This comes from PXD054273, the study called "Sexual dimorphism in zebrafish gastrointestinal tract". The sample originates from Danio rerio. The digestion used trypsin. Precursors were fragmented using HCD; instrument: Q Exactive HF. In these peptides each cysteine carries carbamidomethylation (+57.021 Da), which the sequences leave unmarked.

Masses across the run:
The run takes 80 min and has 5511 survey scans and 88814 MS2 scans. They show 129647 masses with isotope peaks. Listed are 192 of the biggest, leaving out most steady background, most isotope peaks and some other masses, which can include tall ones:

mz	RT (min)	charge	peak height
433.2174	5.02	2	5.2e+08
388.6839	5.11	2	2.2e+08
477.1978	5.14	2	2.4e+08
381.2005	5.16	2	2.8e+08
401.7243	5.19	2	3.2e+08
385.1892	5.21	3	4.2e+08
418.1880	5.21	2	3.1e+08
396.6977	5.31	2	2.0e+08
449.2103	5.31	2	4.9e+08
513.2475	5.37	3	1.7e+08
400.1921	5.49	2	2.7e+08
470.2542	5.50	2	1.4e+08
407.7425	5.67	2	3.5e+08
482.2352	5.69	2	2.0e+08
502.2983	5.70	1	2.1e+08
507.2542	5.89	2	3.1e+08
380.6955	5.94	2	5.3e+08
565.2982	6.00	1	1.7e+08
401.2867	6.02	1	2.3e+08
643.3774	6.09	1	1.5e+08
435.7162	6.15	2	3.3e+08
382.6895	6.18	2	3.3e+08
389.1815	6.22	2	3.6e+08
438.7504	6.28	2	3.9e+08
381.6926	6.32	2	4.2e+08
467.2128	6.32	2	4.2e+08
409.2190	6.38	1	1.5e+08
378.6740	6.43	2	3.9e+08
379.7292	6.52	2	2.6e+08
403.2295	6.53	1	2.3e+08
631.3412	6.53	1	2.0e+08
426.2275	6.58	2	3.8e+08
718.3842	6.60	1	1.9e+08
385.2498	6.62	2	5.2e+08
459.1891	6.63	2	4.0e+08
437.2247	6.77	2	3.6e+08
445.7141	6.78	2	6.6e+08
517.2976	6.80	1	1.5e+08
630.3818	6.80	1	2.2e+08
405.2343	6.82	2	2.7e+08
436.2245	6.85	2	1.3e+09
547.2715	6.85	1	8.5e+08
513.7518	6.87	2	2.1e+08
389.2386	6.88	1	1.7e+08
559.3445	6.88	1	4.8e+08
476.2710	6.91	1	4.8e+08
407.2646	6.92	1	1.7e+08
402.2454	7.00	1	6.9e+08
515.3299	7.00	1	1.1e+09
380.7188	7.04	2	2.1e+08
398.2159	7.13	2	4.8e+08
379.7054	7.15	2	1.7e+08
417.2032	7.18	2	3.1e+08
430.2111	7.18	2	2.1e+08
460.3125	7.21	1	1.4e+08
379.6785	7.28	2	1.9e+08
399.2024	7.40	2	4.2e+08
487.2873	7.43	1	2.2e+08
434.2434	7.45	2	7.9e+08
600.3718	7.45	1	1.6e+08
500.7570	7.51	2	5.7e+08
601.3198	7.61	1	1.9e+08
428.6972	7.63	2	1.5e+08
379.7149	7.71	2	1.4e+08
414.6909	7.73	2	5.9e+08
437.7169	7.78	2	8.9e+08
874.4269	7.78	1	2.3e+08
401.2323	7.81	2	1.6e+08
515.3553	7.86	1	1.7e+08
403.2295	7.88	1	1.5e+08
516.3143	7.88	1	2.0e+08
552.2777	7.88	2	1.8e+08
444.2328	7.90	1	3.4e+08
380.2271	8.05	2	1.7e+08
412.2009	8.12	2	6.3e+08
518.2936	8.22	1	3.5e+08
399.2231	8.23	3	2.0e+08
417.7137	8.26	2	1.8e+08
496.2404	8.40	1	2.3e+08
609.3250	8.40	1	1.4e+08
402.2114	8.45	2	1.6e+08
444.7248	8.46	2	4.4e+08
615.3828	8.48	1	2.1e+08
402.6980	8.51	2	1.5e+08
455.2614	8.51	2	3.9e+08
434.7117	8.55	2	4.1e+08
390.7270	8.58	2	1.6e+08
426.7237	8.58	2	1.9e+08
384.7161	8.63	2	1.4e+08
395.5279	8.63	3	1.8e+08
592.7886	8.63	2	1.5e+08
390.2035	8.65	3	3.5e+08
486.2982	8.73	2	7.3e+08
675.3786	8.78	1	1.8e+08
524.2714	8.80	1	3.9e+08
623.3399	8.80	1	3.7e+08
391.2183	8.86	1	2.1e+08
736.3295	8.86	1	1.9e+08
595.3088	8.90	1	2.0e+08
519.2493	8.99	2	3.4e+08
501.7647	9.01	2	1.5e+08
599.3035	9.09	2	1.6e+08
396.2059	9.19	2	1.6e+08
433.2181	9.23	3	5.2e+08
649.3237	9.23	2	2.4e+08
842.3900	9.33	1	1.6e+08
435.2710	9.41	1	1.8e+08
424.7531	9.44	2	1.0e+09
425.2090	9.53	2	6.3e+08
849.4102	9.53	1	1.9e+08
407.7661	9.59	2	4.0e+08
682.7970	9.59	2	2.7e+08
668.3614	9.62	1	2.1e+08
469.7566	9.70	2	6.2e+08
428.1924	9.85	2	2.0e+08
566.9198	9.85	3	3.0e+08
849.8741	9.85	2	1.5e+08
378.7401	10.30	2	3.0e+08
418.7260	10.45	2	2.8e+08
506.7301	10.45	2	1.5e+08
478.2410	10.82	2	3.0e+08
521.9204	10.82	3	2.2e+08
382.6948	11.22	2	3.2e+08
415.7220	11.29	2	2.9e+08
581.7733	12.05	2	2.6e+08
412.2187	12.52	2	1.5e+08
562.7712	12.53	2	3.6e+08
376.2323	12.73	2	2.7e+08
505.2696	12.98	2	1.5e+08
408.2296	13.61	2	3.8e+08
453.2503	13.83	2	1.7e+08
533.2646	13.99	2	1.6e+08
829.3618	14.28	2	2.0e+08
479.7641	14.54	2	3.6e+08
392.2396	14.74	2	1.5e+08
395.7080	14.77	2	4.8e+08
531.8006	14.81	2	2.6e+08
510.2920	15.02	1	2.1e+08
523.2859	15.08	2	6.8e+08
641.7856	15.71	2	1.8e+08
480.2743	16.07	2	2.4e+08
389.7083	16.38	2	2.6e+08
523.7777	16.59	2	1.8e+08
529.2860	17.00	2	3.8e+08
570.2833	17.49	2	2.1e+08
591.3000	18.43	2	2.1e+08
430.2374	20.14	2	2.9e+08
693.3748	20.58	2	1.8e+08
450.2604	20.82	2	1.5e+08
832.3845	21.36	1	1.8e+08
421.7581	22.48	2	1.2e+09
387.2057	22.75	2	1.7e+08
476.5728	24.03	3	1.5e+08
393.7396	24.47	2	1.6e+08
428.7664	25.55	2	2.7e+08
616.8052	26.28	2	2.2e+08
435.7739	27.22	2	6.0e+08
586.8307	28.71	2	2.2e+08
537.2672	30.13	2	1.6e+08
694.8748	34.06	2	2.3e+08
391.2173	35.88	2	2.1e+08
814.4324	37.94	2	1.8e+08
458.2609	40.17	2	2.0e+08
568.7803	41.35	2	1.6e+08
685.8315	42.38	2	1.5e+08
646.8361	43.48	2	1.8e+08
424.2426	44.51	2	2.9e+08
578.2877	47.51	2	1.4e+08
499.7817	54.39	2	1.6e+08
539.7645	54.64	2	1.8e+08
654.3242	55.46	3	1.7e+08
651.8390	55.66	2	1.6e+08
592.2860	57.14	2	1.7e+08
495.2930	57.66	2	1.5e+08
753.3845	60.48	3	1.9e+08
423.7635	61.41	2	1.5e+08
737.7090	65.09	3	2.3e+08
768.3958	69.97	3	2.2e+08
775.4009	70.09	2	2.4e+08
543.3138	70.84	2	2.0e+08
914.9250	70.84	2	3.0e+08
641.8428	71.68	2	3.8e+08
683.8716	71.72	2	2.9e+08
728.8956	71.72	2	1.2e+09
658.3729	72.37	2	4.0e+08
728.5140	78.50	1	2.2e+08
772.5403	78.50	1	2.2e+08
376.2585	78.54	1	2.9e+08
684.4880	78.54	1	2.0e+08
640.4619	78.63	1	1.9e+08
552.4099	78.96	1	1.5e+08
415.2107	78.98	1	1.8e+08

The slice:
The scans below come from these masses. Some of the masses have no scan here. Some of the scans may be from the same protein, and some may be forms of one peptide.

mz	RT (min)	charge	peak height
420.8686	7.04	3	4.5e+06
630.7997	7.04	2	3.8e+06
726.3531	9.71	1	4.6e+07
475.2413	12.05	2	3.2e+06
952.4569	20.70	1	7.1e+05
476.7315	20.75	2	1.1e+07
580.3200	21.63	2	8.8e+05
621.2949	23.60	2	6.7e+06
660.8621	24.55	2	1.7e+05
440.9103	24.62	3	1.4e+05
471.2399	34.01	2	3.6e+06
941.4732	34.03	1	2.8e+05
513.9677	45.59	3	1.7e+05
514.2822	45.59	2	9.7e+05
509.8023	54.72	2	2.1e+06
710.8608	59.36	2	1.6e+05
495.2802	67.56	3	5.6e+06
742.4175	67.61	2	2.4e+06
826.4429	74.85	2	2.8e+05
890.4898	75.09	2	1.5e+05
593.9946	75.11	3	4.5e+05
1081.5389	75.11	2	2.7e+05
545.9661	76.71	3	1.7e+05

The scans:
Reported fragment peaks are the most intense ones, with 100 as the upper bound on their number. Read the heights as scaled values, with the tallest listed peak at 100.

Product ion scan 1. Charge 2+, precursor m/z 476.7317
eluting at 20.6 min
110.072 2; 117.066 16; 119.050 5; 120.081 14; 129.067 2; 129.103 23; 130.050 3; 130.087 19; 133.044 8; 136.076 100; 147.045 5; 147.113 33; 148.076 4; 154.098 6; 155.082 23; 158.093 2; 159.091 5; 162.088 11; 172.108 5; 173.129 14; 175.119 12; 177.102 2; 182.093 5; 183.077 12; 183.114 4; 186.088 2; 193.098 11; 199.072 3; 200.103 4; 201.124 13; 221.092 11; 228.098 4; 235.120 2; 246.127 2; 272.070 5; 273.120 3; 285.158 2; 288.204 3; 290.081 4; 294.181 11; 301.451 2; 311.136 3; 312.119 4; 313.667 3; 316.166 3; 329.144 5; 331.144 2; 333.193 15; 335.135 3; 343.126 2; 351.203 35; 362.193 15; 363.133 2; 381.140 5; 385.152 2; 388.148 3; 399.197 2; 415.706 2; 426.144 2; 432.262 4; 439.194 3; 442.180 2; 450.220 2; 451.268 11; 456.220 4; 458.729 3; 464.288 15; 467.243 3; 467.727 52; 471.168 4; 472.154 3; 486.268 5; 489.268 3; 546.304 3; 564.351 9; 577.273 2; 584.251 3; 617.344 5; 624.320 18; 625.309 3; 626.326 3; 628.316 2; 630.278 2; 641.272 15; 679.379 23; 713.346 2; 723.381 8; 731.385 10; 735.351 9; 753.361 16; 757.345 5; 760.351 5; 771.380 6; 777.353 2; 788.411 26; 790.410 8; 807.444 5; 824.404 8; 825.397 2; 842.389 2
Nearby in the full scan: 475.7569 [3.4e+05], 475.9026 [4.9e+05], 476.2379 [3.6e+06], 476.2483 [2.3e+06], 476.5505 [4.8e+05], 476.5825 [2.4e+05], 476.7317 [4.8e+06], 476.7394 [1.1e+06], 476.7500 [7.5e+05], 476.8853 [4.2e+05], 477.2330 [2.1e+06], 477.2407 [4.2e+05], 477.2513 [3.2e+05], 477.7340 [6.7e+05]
Possible sequences:
  QAECLGFK	secure, 99%
Protein: Saxitoxin and tetrodotoxin-binding protein 2 (LOC795897, A0A8M1QLM0)
Peak annotations: 120.081 = imm F, 129.103 = y1-H2O, 130.087 = y1-NH3, 133.044 = imm C(cam), 147.113 = y1, 172.108 = a2, 182.093 = b2-H2O, 183.077 = b2-NH3, 200.103 = b2, 294.181 = y2, 311.136 = b3-H2O, 312.119 = b3-NH3, 329.144 = b3, 331.144 = internal-CLG, 333.193 = y3-H2O, 351.203 = y3, 464.288 = y4, 467.727 = p-H2O++, 471.168 = b4-H2O, 472.154 = b4-NH3, 584.251 = b5-H2O, 624.320 = y5, 641.272 = b6-H2O, 735.351 = y6-H2O, 753.361 = y6, 824.404 = y7

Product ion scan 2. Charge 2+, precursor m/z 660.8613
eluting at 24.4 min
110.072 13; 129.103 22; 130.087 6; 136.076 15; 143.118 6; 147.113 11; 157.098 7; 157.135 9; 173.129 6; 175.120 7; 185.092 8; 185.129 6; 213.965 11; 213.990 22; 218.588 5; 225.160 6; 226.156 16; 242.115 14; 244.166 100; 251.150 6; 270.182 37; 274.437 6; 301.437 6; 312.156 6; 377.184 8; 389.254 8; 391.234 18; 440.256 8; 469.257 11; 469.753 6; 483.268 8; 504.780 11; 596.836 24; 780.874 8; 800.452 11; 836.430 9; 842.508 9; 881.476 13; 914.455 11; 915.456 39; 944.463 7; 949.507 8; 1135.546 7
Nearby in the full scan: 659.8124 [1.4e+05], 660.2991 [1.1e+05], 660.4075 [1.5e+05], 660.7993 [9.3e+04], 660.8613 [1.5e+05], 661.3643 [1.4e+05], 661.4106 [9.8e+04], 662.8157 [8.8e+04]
Possible sequences:
  KPDVPPDGSLAPK	probable, 90%
Protein: Antigen peptide transporter 1 (tap1, A0AC58HLI0)
Peak annotations: 129.103 = y1-H2O, 130.087 = y1-NH3, 147.113 = y1, 226.156 = b2, 244.166 = y2, 312.156 = internal-PDV, 440.256 = b4, 881.476 = y9

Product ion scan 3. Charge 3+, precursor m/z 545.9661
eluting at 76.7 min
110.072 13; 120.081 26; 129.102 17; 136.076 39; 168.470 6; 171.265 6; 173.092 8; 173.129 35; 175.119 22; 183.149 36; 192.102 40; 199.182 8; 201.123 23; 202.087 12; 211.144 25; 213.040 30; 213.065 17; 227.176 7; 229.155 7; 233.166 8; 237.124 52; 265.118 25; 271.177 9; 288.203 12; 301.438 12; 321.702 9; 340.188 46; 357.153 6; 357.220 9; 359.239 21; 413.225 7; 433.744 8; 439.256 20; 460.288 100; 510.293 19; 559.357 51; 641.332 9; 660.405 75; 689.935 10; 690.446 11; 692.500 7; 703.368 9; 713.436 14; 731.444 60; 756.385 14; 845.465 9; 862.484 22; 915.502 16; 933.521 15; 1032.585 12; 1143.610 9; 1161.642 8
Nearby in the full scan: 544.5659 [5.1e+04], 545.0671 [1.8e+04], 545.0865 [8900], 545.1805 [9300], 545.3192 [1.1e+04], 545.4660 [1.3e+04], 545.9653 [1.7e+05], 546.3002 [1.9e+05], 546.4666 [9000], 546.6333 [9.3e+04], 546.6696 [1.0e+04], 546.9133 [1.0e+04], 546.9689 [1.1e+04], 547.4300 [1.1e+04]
Possible sequences:
  YTPLEVAMATVTALR	secure, 99%
Protein: Fructose-bisphosphate aldolase B (aldob, Q8JH71)
Peak annotations: 136.076 = imm Y, 173.092 = internal-AT, 173.129 = internal-TV-CO, 175.119 = y1, 183.149 = internal-PL-CO, 201.123 = internal-TV, 211.144 = internal-PL, 237.124 = a2, 265.118 = b2, 271.177 = y2-NH3, 288.203 = y2, 321.702 = y6-H2O++, 340.188 = internal-PLE, 357.220 = y7-H2O++, 359.239 = y3, 439.256 = internal-PLEV, 460.288 = y4, 510.293 = internal-PLEVA, 559.357 = y5, 641.332 = internal-PLEVAM, 660.405 = y6, 703.368 = b6, 713.436 = y7-H2O, 731.444 = y7, 862.484 = y8, 915.502 = y9-H2O, 933.521 = y9, 1032.585 = y10, 1143.610 = y11-H2O, 1161.642 = y11

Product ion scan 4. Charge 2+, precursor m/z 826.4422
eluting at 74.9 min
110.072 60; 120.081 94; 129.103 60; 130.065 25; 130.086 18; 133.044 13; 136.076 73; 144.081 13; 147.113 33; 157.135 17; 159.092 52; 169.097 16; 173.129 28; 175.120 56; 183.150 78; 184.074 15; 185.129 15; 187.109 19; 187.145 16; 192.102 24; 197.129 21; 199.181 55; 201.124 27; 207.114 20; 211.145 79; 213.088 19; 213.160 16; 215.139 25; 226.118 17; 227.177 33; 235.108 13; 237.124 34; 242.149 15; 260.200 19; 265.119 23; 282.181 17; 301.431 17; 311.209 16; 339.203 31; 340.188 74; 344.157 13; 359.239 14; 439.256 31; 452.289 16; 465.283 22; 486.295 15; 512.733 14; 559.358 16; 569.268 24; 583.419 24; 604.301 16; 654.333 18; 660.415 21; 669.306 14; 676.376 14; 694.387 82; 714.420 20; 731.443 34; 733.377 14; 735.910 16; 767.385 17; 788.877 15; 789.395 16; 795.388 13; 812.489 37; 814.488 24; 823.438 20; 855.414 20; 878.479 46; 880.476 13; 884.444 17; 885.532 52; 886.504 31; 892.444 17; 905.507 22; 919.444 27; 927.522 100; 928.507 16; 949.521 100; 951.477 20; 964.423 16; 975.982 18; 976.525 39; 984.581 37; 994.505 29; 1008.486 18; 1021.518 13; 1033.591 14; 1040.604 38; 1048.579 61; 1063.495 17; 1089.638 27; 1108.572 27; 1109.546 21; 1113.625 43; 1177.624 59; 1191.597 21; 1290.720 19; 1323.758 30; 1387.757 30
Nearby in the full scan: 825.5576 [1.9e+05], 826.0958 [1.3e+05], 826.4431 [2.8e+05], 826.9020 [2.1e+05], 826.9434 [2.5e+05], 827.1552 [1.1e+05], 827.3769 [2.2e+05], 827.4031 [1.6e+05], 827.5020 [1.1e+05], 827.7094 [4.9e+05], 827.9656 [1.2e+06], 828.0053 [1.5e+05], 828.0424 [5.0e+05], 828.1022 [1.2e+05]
Relative to scan 3, the neutral mass is about 15.99 Da heavier. Recurring here: scan 3's b2, y1, y3, y5, y6 and y7. Moved by the same mass: scan 3's y8 to 878.479, y9 to 949.521, y10 to 1048.579, y11 to 1177.624.
Possible sequences:
  YTPLEVAM(ox)ATVTALR	secure, 99%
Protein: Fructose-bisphosphate aldolase B (aldob, Q8JH71)
Peak annotations: 136.076 = imm Y, 175.120 = y1, 237.124 = a2, 265.119 = b2, 340.188 = internal-PLE, 344.157 = b3-H2O, 359.239 = y3, 439.256 = internal-PLEV, 559.358 = y5, 604.301 = b5, 660.415 = y6, 694.387 = y13++, 714.420 = y7-NH3, 731.443 = y7, 735.910 = y14-H2O++, 878.479 = y8, 949.521 = y9, 984.581 = y10-CH4SO, 1048.579 = y10, 1113.625 = y11-CH4SO, 1177.624 = y11, 1290.720 = y12, 1387.757 = y13

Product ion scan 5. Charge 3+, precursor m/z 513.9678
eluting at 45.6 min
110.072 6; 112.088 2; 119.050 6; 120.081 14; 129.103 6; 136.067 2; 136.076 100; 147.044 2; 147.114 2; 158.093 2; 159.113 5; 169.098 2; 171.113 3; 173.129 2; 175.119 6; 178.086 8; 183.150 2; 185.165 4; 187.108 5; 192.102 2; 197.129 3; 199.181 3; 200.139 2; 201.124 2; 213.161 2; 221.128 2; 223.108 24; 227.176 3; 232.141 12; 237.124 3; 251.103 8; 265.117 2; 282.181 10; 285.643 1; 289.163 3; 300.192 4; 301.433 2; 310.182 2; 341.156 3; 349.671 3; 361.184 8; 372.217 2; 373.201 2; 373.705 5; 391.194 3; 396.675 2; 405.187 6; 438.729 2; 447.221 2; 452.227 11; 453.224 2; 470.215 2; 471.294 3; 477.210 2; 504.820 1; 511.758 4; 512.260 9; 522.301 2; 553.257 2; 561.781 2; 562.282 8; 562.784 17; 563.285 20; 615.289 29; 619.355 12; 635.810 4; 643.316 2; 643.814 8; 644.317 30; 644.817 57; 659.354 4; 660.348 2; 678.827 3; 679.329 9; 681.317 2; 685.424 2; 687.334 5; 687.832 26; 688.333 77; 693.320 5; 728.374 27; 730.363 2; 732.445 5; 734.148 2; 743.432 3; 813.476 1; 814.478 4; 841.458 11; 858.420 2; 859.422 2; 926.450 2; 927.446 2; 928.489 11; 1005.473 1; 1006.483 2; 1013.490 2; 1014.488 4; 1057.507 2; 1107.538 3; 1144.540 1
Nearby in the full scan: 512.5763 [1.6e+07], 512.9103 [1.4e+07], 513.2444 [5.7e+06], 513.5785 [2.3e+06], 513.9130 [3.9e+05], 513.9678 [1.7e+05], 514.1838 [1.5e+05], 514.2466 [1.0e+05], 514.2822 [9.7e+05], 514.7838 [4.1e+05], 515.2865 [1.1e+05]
Possible sequences:
  SLALKVSILYYGGR	secure, 99%
Protein: Antigen peptide transporter 1 (tap1, A0AC58HLI0)
Peak annotations: 112.088 = imm R-NH3, 136.076 = imm Y, 158.093 = y1-NH3, 173.129 = a2, 175.119 = y1, 201.124 = b2, 232.141 = y2, 282.181 = internal-VSI-H2O, 289.163 = y3, 300.192 = internal-VSI, 452.227 = y4, 615.289 = y5, 728.374 = y6, 841.458 = y7, 928.489 = y8

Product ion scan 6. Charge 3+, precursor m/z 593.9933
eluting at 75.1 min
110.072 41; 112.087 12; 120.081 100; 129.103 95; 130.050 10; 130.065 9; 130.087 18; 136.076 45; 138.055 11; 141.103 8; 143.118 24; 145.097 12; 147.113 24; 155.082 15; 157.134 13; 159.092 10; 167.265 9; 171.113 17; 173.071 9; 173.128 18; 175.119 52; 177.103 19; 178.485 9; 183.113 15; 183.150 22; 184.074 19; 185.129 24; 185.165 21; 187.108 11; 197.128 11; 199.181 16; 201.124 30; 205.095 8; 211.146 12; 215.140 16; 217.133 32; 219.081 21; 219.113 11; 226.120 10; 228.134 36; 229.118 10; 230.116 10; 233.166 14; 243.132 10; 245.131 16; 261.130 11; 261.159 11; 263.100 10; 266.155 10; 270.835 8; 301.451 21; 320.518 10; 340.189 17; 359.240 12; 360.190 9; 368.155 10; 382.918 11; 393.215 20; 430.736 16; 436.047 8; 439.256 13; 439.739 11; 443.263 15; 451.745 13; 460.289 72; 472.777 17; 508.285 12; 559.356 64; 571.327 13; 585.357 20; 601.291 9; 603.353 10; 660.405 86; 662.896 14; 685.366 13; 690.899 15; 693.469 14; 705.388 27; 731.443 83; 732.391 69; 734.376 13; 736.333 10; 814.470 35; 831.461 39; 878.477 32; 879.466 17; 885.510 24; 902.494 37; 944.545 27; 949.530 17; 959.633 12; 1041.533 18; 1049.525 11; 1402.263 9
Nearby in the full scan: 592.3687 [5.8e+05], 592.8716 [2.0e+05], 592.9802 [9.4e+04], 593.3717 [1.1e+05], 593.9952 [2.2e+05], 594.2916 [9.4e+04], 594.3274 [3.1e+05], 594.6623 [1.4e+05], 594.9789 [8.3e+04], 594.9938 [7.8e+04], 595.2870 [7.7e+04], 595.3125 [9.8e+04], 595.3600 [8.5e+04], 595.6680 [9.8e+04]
Compared with scan 4, the neutral mass is about 128.09 Da heavier. Shared peaks include scan 4's y1, y3, y5, y6, y7 and y8. Shifted by that mass: that scan's b2 to 393.215 (b3 here), b5 to 732.391 (b6 here).
Possible sequences:
  KYTPLEVAM(ox)ATVTALR	secure, 99%
Protein: Fructose-bisphosphate aldolase B (aldob, Q8JH71)
Peak annotations: 112.087 = imm R-NH3, 136.076 = imm Y, 175.119 = y1, 340.189 = internal-PLE, 359.240 = y3, 393.215 = b3, 430.736 = y8-H2O++, 439.256 = internal-PLEV, 439.739 = y8++, 443.263 = y4-NH3, 451.745 = b8++, 460.289 = y4, 559.356 = y5, 603.353 = b5, 660.405 = y6, 731.443 = y7, 732.391 = b6, 831.461 = b7, 878.477 = y8, 885.510 = y9-CH4SO, 902.494 = b8, 1049.525 = b9

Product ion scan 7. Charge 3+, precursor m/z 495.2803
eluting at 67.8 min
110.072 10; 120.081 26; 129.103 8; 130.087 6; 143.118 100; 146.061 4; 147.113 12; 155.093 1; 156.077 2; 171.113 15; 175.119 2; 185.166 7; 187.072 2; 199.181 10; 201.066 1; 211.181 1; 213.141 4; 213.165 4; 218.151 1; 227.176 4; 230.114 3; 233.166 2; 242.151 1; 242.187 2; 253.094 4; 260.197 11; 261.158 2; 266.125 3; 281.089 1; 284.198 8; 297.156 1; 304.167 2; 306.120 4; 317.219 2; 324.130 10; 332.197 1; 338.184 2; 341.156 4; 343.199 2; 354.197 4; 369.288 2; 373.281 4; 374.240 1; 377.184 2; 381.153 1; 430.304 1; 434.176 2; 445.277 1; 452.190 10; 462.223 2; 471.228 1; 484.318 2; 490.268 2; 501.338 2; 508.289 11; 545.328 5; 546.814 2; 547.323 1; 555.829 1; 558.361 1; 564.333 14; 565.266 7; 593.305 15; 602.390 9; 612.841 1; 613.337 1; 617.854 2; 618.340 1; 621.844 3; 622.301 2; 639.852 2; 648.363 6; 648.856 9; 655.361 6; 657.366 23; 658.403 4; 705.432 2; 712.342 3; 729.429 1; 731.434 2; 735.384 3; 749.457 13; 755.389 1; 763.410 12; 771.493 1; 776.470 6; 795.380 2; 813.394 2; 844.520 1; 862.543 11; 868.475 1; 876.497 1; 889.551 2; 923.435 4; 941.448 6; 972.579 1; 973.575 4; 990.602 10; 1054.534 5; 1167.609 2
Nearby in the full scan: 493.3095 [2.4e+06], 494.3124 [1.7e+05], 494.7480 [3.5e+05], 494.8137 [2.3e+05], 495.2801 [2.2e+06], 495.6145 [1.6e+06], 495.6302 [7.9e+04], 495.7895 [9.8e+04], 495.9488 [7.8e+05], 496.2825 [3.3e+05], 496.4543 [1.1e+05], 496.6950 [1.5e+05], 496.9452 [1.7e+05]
Possible sequences:
  GIADHQLFTQILK	secure, 99%
Protein: Saxitoxin and tetrodotoxin-binding protein 2 (LOC795897, A0A8M1QLM0)
Peak annotations: 110.072 = imm H, 120.081 = imm F, 129.103 = y1-H2O, 130.087 = y1-NH3, 143.118 = a2, 147.113 = y1, 171.113 = b2, 187.072 = internal-AD, 199.181 = internal-IL-CO, 227.176 = internal-IL, 230.114 = internal-TQ, 233.166 = internal-LF-CO, 242.151 = b3, 242.187 = y2-H2O, 253.094 = internal-DH, 260.197 = y2, 261.158 = internal-LF, 266.125 = internal-HQ, 324.130 = internal-ADH, 343.199 = internal-TQI, 373.281 = y3, 377.184 = internal-FTQ, 381.153 = internal-DHQ, 452.190 = internal-ADHQ, 484.318 = y4-NH3, 490.268 = internal-QLFT, 501.338 = y4, 564.333 = y9++, 602.390 = y5, 612.841 = y10-H2O++, 613.337 = y10-NH3++, 621.844 = y10++, 622.301 = b6, 648.363 = y11-H2O++, 648.856 = y11-NH3++, 657.366 = y11++, 735.384 = b7, 749.457 = y6, 862.543 = y7, 973.575 = y8-NH3, 990.602 = y8

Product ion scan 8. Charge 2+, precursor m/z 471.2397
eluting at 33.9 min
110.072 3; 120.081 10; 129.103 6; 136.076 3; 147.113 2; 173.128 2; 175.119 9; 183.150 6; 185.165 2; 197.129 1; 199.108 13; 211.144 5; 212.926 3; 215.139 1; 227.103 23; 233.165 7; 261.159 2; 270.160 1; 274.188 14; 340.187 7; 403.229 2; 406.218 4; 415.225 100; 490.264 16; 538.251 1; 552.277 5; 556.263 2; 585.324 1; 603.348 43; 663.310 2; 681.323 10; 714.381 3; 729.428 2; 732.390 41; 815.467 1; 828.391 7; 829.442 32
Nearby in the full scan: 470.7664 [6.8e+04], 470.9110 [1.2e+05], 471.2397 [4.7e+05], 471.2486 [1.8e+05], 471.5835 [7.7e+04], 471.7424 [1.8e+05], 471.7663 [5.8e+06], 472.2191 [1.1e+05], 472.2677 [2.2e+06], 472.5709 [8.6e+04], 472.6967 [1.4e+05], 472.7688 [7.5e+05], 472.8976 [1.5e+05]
Possible sequences:
  IFEYVDR	probable, 90%
Protein: Antigen peptide transporter 1 (tap1, A0AC58HLI0)
Peak annotations: 120.081 = imm F, 136.076 = imm Y, 175.119 = y1, 233.165 = a2, 261.159 = b2, 552.277 = y4, 663.310 = y5-H2O, 681.323 = y5, 828.391 = y6
Another precursor seems to contribute: IPELSEVR (2+, m/z 471.77): 211.144 = b2, 274.188 = y2, 340.187 = b3, 403.229 = y3, 490.264 = y4, 603.348 = y5, 732.390 = y6, 829.442 = y7

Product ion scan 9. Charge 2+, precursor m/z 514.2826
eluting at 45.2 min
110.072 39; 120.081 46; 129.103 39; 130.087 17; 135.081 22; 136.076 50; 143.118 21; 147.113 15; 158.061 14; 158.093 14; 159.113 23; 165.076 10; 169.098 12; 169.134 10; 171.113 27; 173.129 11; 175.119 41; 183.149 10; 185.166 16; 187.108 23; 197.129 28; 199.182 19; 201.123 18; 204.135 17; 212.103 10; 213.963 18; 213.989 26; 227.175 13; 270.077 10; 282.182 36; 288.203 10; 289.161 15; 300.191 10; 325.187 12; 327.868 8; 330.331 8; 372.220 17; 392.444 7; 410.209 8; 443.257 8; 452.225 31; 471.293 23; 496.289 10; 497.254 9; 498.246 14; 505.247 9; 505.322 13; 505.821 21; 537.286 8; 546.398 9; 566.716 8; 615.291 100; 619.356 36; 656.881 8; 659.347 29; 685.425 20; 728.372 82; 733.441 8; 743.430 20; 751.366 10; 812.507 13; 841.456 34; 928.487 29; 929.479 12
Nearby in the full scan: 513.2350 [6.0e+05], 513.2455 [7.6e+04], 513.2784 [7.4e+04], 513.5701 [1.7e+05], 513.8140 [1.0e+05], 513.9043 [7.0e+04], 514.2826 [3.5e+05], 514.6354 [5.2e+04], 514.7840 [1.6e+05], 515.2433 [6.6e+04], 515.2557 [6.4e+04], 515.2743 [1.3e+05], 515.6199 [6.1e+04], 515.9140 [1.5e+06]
Against scan 5, the neutral mass is about 512.33 Da lighter. The peaks in common include that scan's y1, y3, y4, y5, y6, y7 and y8.
Possible sequences:
  VSILYYGGR	secure, 99%
Protein: Antigen peptide transporter 1 (tap1, A0AC58HLI0)
Peak annotations: 136.076 = imm Y, 158.093 = y1-NH3, 159.113 = a2, 169.098 = b2-H2O, 175.119 = y1, 187.108 = b2, 282.182 = b3-H2O, 289.161 = y3, 300.191 = b3, 452.225 = y4, 615.291 = y5, 728.372 = y6, 841.456 = y7, 928.487 = y8

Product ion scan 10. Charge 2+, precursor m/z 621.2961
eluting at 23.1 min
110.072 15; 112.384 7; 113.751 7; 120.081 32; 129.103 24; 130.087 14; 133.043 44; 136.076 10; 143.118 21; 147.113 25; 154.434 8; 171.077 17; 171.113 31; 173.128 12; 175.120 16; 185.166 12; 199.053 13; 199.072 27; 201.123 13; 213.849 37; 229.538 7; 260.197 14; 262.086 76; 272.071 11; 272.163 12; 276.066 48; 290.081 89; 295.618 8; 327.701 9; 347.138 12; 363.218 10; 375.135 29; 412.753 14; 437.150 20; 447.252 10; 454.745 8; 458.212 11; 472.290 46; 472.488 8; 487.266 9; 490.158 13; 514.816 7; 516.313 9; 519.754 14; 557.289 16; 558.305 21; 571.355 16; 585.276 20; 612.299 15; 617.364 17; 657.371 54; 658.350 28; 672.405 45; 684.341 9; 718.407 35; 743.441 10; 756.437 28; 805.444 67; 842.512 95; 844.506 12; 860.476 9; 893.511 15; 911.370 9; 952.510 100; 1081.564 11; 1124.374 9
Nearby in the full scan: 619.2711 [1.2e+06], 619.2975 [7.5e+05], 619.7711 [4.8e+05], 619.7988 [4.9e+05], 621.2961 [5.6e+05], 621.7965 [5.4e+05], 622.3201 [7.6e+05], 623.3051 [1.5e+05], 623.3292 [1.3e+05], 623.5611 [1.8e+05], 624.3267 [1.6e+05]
Possible sequences:
  CEFSTTNAAIK	secure, 99%
Protein: Saxitoxin and tetrodotoxin-binding protein 2 (LOC795897, A0A8M1QLM0)
Peak annotations: 120.081 = imm F, 129.103 = y1-H2O, 130.087 = y1-NH3, 133.043 = a1, 147.113 = y1, 260.197 = y2, 262.086 = a2, 272.071 = b2-H2O, 290.081 = b2, 437.150 = b3, 516.313 = y5, 617.364 = y6, 718.407 = y7, 805.444 = y8, 952.510 = y9, 1081.564 = y10

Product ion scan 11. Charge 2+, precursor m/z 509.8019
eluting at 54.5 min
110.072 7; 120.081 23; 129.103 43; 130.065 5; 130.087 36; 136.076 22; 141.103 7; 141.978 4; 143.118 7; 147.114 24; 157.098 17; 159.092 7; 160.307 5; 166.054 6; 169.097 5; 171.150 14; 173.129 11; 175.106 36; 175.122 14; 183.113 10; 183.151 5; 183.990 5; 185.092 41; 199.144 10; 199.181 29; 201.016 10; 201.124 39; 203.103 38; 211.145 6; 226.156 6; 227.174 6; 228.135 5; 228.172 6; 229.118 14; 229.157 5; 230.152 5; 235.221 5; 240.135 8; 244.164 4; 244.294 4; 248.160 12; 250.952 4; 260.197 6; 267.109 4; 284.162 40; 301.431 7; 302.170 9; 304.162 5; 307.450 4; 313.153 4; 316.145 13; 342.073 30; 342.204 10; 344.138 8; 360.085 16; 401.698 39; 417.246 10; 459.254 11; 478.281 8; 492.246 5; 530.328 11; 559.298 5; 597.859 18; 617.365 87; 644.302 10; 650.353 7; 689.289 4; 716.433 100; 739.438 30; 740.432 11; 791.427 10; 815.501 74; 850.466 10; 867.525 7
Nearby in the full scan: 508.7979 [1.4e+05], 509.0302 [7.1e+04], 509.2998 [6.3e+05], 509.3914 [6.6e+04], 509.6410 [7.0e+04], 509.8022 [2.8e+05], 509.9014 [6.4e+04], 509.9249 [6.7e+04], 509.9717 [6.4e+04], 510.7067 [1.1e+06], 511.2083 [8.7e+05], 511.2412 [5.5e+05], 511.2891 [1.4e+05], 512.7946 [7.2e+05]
Possible sequences:
  TTVVSLLER at M+1	secure, 99%
Protein: Antigen peptide transporter 1 (tap1, A0AC58HLI0)
Peak annotations: 175.106 = a2, 175.122 = y1, 185.092 = b2-H2O, 203.103 = b2, 284.162 = b3-H2O, 302.170 = b3, 304.162 = y2, 417.246 = y3, 530.328 = y4, 617.365 = y5, 716.433 = y6, 815.501 = y7

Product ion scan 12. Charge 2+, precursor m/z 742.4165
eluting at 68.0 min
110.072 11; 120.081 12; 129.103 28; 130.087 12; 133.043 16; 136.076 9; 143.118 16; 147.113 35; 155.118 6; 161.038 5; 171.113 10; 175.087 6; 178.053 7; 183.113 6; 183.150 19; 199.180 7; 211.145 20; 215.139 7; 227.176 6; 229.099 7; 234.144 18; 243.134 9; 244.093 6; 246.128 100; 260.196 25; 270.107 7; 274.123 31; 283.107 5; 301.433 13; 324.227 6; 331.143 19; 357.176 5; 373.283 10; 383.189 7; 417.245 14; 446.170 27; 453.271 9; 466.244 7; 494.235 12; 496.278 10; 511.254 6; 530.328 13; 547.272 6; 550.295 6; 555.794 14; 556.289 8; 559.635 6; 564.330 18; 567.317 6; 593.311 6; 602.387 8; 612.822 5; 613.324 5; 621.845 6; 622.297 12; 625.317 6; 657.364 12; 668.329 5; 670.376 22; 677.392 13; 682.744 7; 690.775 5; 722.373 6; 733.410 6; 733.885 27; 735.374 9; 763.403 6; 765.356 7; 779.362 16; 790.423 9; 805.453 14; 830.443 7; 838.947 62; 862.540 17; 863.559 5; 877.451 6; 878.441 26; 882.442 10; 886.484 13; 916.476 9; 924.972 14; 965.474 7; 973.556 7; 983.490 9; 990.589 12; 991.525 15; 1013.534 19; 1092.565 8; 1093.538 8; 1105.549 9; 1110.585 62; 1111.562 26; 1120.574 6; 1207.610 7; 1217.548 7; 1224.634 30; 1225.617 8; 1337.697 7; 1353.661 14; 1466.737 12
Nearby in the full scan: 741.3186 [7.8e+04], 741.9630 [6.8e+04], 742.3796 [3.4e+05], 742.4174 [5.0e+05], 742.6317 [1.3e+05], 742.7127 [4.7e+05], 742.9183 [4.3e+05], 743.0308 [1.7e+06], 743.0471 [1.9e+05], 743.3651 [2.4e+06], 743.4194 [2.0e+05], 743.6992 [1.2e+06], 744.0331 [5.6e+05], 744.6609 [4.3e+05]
The same neutral mass as scan 7, in a different charge state and at about the same time. Shared peaks include scan 7's y2, y3, y5, y7, y8, y9++, y10++ and y11++.
Possible sequences:
  GIADHQLFTQILK	secure, 99%
Protein: Saxitoxin and tetrodotoxin-binding protein 2 (LOC795897, A0A8M1QLM0)
Peak annotations: 110.072 = imm H, 120.081 = imm F, 129.103 = y1-H2O, 130.087 = y1-NH3, 143.118 = a2, 147.113 = y1, 171.113 = b2, 260.196 = y2, 357.176 = b4, 373.283 = y3, 466.244 = a5, 494.235 = b5, 547.272 = b10-H2O++, 556.289 = b10++, 564.330 = y9++, 602.387 = y5, 612.822 = b11++, 613.324 = y10-NH3++, 621.845 = y10++, 622.297 = b6, 657.364 = y11++, 733.410 = p-H2O++, 735.374 = b7, 862.540 = y7, 882.442 = b8, 965.474 = b9-H2O, 973.556 = y8-NH3, 983.490 = b9, 990.589 = y8, 1093.538 = b10-H2O, 1111.562 = b10, 1207.610 = b11-NH3, 1224.634 = b11, 1337.697 = b12

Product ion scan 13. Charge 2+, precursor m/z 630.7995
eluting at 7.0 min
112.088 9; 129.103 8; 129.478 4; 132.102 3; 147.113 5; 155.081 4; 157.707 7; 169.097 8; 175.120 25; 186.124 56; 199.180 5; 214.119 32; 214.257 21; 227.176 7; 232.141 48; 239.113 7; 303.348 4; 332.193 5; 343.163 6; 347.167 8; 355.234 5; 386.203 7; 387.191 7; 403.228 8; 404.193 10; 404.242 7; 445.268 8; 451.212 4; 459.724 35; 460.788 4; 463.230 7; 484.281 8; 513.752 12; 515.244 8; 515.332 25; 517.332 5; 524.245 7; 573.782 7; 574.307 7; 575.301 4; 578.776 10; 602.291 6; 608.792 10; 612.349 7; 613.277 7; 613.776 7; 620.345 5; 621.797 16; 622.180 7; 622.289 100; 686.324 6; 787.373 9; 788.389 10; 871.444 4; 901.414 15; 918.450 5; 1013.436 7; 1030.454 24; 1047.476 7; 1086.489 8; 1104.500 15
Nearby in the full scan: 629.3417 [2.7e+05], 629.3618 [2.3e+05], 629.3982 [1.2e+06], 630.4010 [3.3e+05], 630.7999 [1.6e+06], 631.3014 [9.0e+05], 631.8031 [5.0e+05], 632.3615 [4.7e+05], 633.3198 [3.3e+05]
Possible sequences:
  NVENTEENRR	secure, 99%
Protein: Fructose-bisphosphate aldolase B (aldob, Q8JH71)
Peak annotations: 112.088 = imm R-NH3, 175.120 = y1, 186.124 = a2, 214.119 = b2, 343.163 = b3, 445.268 = y3, 451.212 = y7-NH3++, 459.724 = y7++, 515.244 = y8-H2O++, 524.245 = y8++, 573.782 = y9++, 574.307 = y4, 621.797 = p-H2O++, 622.289 = p-NH3++, 686.324 = y5-NH3, 787.373 = y6-NH3, 901.414 = y7-NH3, 918.450 = y7, 1030.454 = y8-NH3, 1047.476 = y8, 1086.489 = b9

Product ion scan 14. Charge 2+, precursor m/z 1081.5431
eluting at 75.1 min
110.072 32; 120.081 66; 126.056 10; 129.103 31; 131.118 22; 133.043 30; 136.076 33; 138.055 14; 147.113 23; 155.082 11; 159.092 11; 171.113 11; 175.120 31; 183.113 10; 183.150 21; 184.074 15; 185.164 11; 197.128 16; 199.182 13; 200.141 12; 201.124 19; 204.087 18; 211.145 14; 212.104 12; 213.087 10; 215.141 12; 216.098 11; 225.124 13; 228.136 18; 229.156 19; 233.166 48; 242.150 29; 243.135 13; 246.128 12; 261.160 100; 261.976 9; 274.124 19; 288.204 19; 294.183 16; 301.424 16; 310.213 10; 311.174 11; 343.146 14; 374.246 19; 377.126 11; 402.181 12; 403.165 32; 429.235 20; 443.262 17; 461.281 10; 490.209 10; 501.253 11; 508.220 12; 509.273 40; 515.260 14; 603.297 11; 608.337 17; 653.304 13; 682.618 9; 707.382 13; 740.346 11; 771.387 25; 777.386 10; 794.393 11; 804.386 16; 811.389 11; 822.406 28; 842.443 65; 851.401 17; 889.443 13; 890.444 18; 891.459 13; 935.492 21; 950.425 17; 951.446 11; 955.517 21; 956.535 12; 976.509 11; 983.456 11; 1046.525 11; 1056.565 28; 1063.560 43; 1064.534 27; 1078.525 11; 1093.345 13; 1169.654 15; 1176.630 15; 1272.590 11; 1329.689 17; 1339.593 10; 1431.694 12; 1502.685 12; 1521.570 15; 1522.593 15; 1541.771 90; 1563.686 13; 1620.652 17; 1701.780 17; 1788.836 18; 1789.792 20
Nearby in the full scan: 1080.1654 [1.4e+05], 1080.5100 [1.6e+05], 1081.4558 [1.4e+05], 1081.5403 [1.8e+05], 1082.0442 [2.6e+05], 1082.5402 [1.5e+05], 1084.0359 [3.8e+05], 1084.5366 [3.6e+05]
Possible sequences:
  FLLSCPDCLTISFVSQFK	probable, 90%
Protein: Saxitoxin and tetrodotoxin-binding protein 2 (LOC795897, A0A8M1QLM0)
Peak annotations: 120.081 = imm F, 129.103 = y1-H2O, 133.043 = imm C(cam), 147.113 = y1, 233.166 = a2, 261.160 = b2, 294.183 = y2, 374.246 = b3, 443.262 = b4-H2O, 461.281 = b4, 509.273 = y4, 603.297 = b5-H2O, 608.337 = y5, 771.387 = y13++, 842.443 = y7, 851.401 = y14++, 951.446 = y16++, 955.517 = y8, 1056.565 = y9, 1169.654 = y10, 1329.689 = y11, 1541.771 = y13, 1701.780 = y14, 1788.836 = y15

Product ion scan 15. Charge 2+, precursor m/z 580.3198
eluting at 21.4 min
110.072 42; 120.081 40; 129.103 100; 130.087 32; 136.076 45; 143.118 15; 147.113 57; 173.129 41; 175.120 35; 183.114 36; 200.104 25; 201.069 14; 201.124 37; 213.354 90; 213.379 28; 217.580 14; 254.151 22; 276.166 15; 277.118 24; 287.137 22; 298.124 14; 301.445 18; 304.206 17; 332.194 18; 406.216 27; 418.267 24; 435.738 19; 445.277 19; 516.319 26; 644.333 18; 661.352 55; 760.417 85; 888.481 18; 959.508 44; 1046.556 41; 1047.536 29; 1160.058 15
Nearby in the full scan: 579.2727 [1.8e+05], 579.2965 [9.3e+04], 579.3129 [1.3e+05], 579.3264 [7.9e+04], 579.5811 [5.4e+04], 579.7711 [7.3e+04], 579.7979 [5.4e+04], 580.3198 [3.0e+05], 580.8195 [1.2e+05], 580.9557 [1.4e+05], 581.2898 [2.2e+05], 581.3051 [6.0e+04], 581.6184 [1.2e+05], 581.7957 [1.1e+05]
Possible sequences:
  LSAQVQDSLAK	secure, 99%
Protein: Antigen peptide transporter 1 (tap1, A0AC58HLI0)
Peak annotations: 129.103 = y1-H2O, 130.087 = y1-NH3, 147.113 = y1, 173.129 = a2, 183.114 = b2-H2O, 200.104 = internal-AQ, 201.124 = b2, 254.151 = b3-H2O, 287.137 = internal-SAQ, 418.267 = y4, 435.738 = y8-H2O++, 644.333 = y6-NH3, 661.352 = y6, 760.417 = y7, 888.481 = y8, 959.508 = y9, 1046.556 = y10

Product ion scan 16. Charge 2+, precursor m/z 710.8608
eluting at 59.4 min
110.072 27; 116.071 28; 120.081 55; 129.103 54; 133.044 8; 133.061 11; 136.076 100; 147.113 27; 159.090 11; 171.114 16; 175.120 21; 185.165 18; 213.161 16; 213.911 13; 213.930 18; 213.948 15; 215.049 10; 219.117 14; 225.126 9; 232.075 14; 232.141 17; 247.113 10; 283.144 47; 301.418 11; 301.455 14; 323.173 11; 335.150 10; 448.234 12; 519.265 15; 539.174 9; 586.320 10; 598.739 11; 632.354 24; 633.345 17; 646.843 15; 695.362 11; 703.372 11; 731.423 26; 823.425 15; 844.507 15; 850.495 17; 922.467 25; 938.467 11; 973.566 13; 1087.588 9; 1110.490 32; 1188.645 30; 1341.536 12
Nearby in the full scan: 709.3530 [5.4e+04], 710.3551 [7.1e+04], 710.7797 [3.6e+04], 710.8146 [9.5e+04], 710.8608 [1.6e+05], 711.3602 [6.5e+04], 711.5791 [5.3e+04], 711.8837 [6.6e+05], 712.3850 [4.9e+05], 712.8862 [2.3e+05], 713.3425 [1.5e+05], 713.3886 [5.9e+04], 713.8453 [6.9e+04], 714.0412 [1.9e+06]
Possible sequences:
  ACTDQLVLAICR at M+1	secure, 99%
Protein: PDZ and LIM domain protein 4 (pdlim4, Q0PWB9)
Peak annotations: 133.044 = imm C(cam), 175.120 = y1, 232.075 = b2, 335.150 = y2, 448.234 = y3, 632.354 = y5, 731.423 = y6, 844.507 = y7, 1087.588 = y9, 1188.645 = y10

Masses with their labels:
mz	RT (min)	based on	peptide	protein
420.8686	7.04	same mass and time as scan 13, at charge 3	NVENTEENRR	aldob
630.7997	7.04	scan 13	NVENTEENRR	aldob
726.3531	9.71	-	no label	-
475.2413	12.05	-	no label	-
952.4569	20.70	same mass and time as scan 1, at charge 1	QAECLGFK	Saxitoxin and tetrodotoxin-binding protein 2 (A0A8M1QLM0)
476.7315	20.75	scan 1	QAECLGFK	Saxitoxin and tetrodotoxin-binding protein 2 (A0A8M1QLM0)
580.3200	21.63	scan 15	LSAQVQDSLAK	tap1
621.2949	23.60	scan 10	CEFSTTNAAIK	Saxitoxin and tetrodotoxin-binding protein 2 (A0A8M1QLM0)
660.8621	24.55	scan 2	KPDVPPDGSLAPK	tap1
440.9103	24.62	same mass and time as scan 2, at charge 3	KPDVPPDGSLAPK	tap1
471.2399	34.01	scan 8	IFEYVDR	tap1
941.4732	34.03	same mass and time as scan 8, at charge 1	IFEYVDR	tap1
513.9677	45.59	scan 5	SLALKVSILYYGGR	tap1
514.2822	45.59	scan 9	VSILYYGGR	tap1
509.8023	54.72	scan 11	TTVVSLLER at M+1	tap1
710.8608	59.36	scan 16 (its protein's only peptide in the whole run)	ACTDQLVLAICR at M+1	pdlim4 (rests on one peptide)
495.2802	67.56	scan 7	GIADHQLFTQILK	Saxitoxin and tetrodotoxin-binding protein 2 (A0A8M1QLM0)
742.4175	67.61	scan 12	GIADHQLFTQILK	Saxitoxin and tetrodotoxin-binding protein 2 (A0A8M1QLM0)
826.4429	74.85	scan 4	YTPLEVAM(ox)ATVTALR	aldob
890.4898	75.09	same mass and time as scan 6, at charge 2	KYTPLEVAM(ox)ATVTALR	aldob
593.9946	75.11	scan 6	KYTPLEVAM(ox)ATVTALR	aldob
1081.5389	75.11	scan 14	FLLSCPDCLTISFVSQFK	Saxitoxin and tetrodotoxin-binding protein 2 (A0A8M1QLM0)
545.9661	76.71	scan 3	YTPLEVAMATVTALR	aldob

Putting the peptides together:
- Scans 1, 7, 10, 12 and 14: 4 peptides of Saxitoxin and tetrodotoxin-binding protein 2 (LOC795897, A0A8M1QLM0). These scans cover residues 44-56, 86-96, 113-130 and 157-164 of its 190 residues.
- Scans 2, 5, 8, 9, 11 and 15: 6 peptides of Antigen peptide transporter 1 (tap1, A0AC58HLI0). These scans cover residues 327-337, 394-407, 453-472 and 520-528 of its 731 residues.
- Scans 3, 4, 6 and 13: 3 peptides of Fructose-bisphosphate aldolase B (aldob, Q8JH71). These scans cover residues 48-57 and 243-258 of its 364 residues.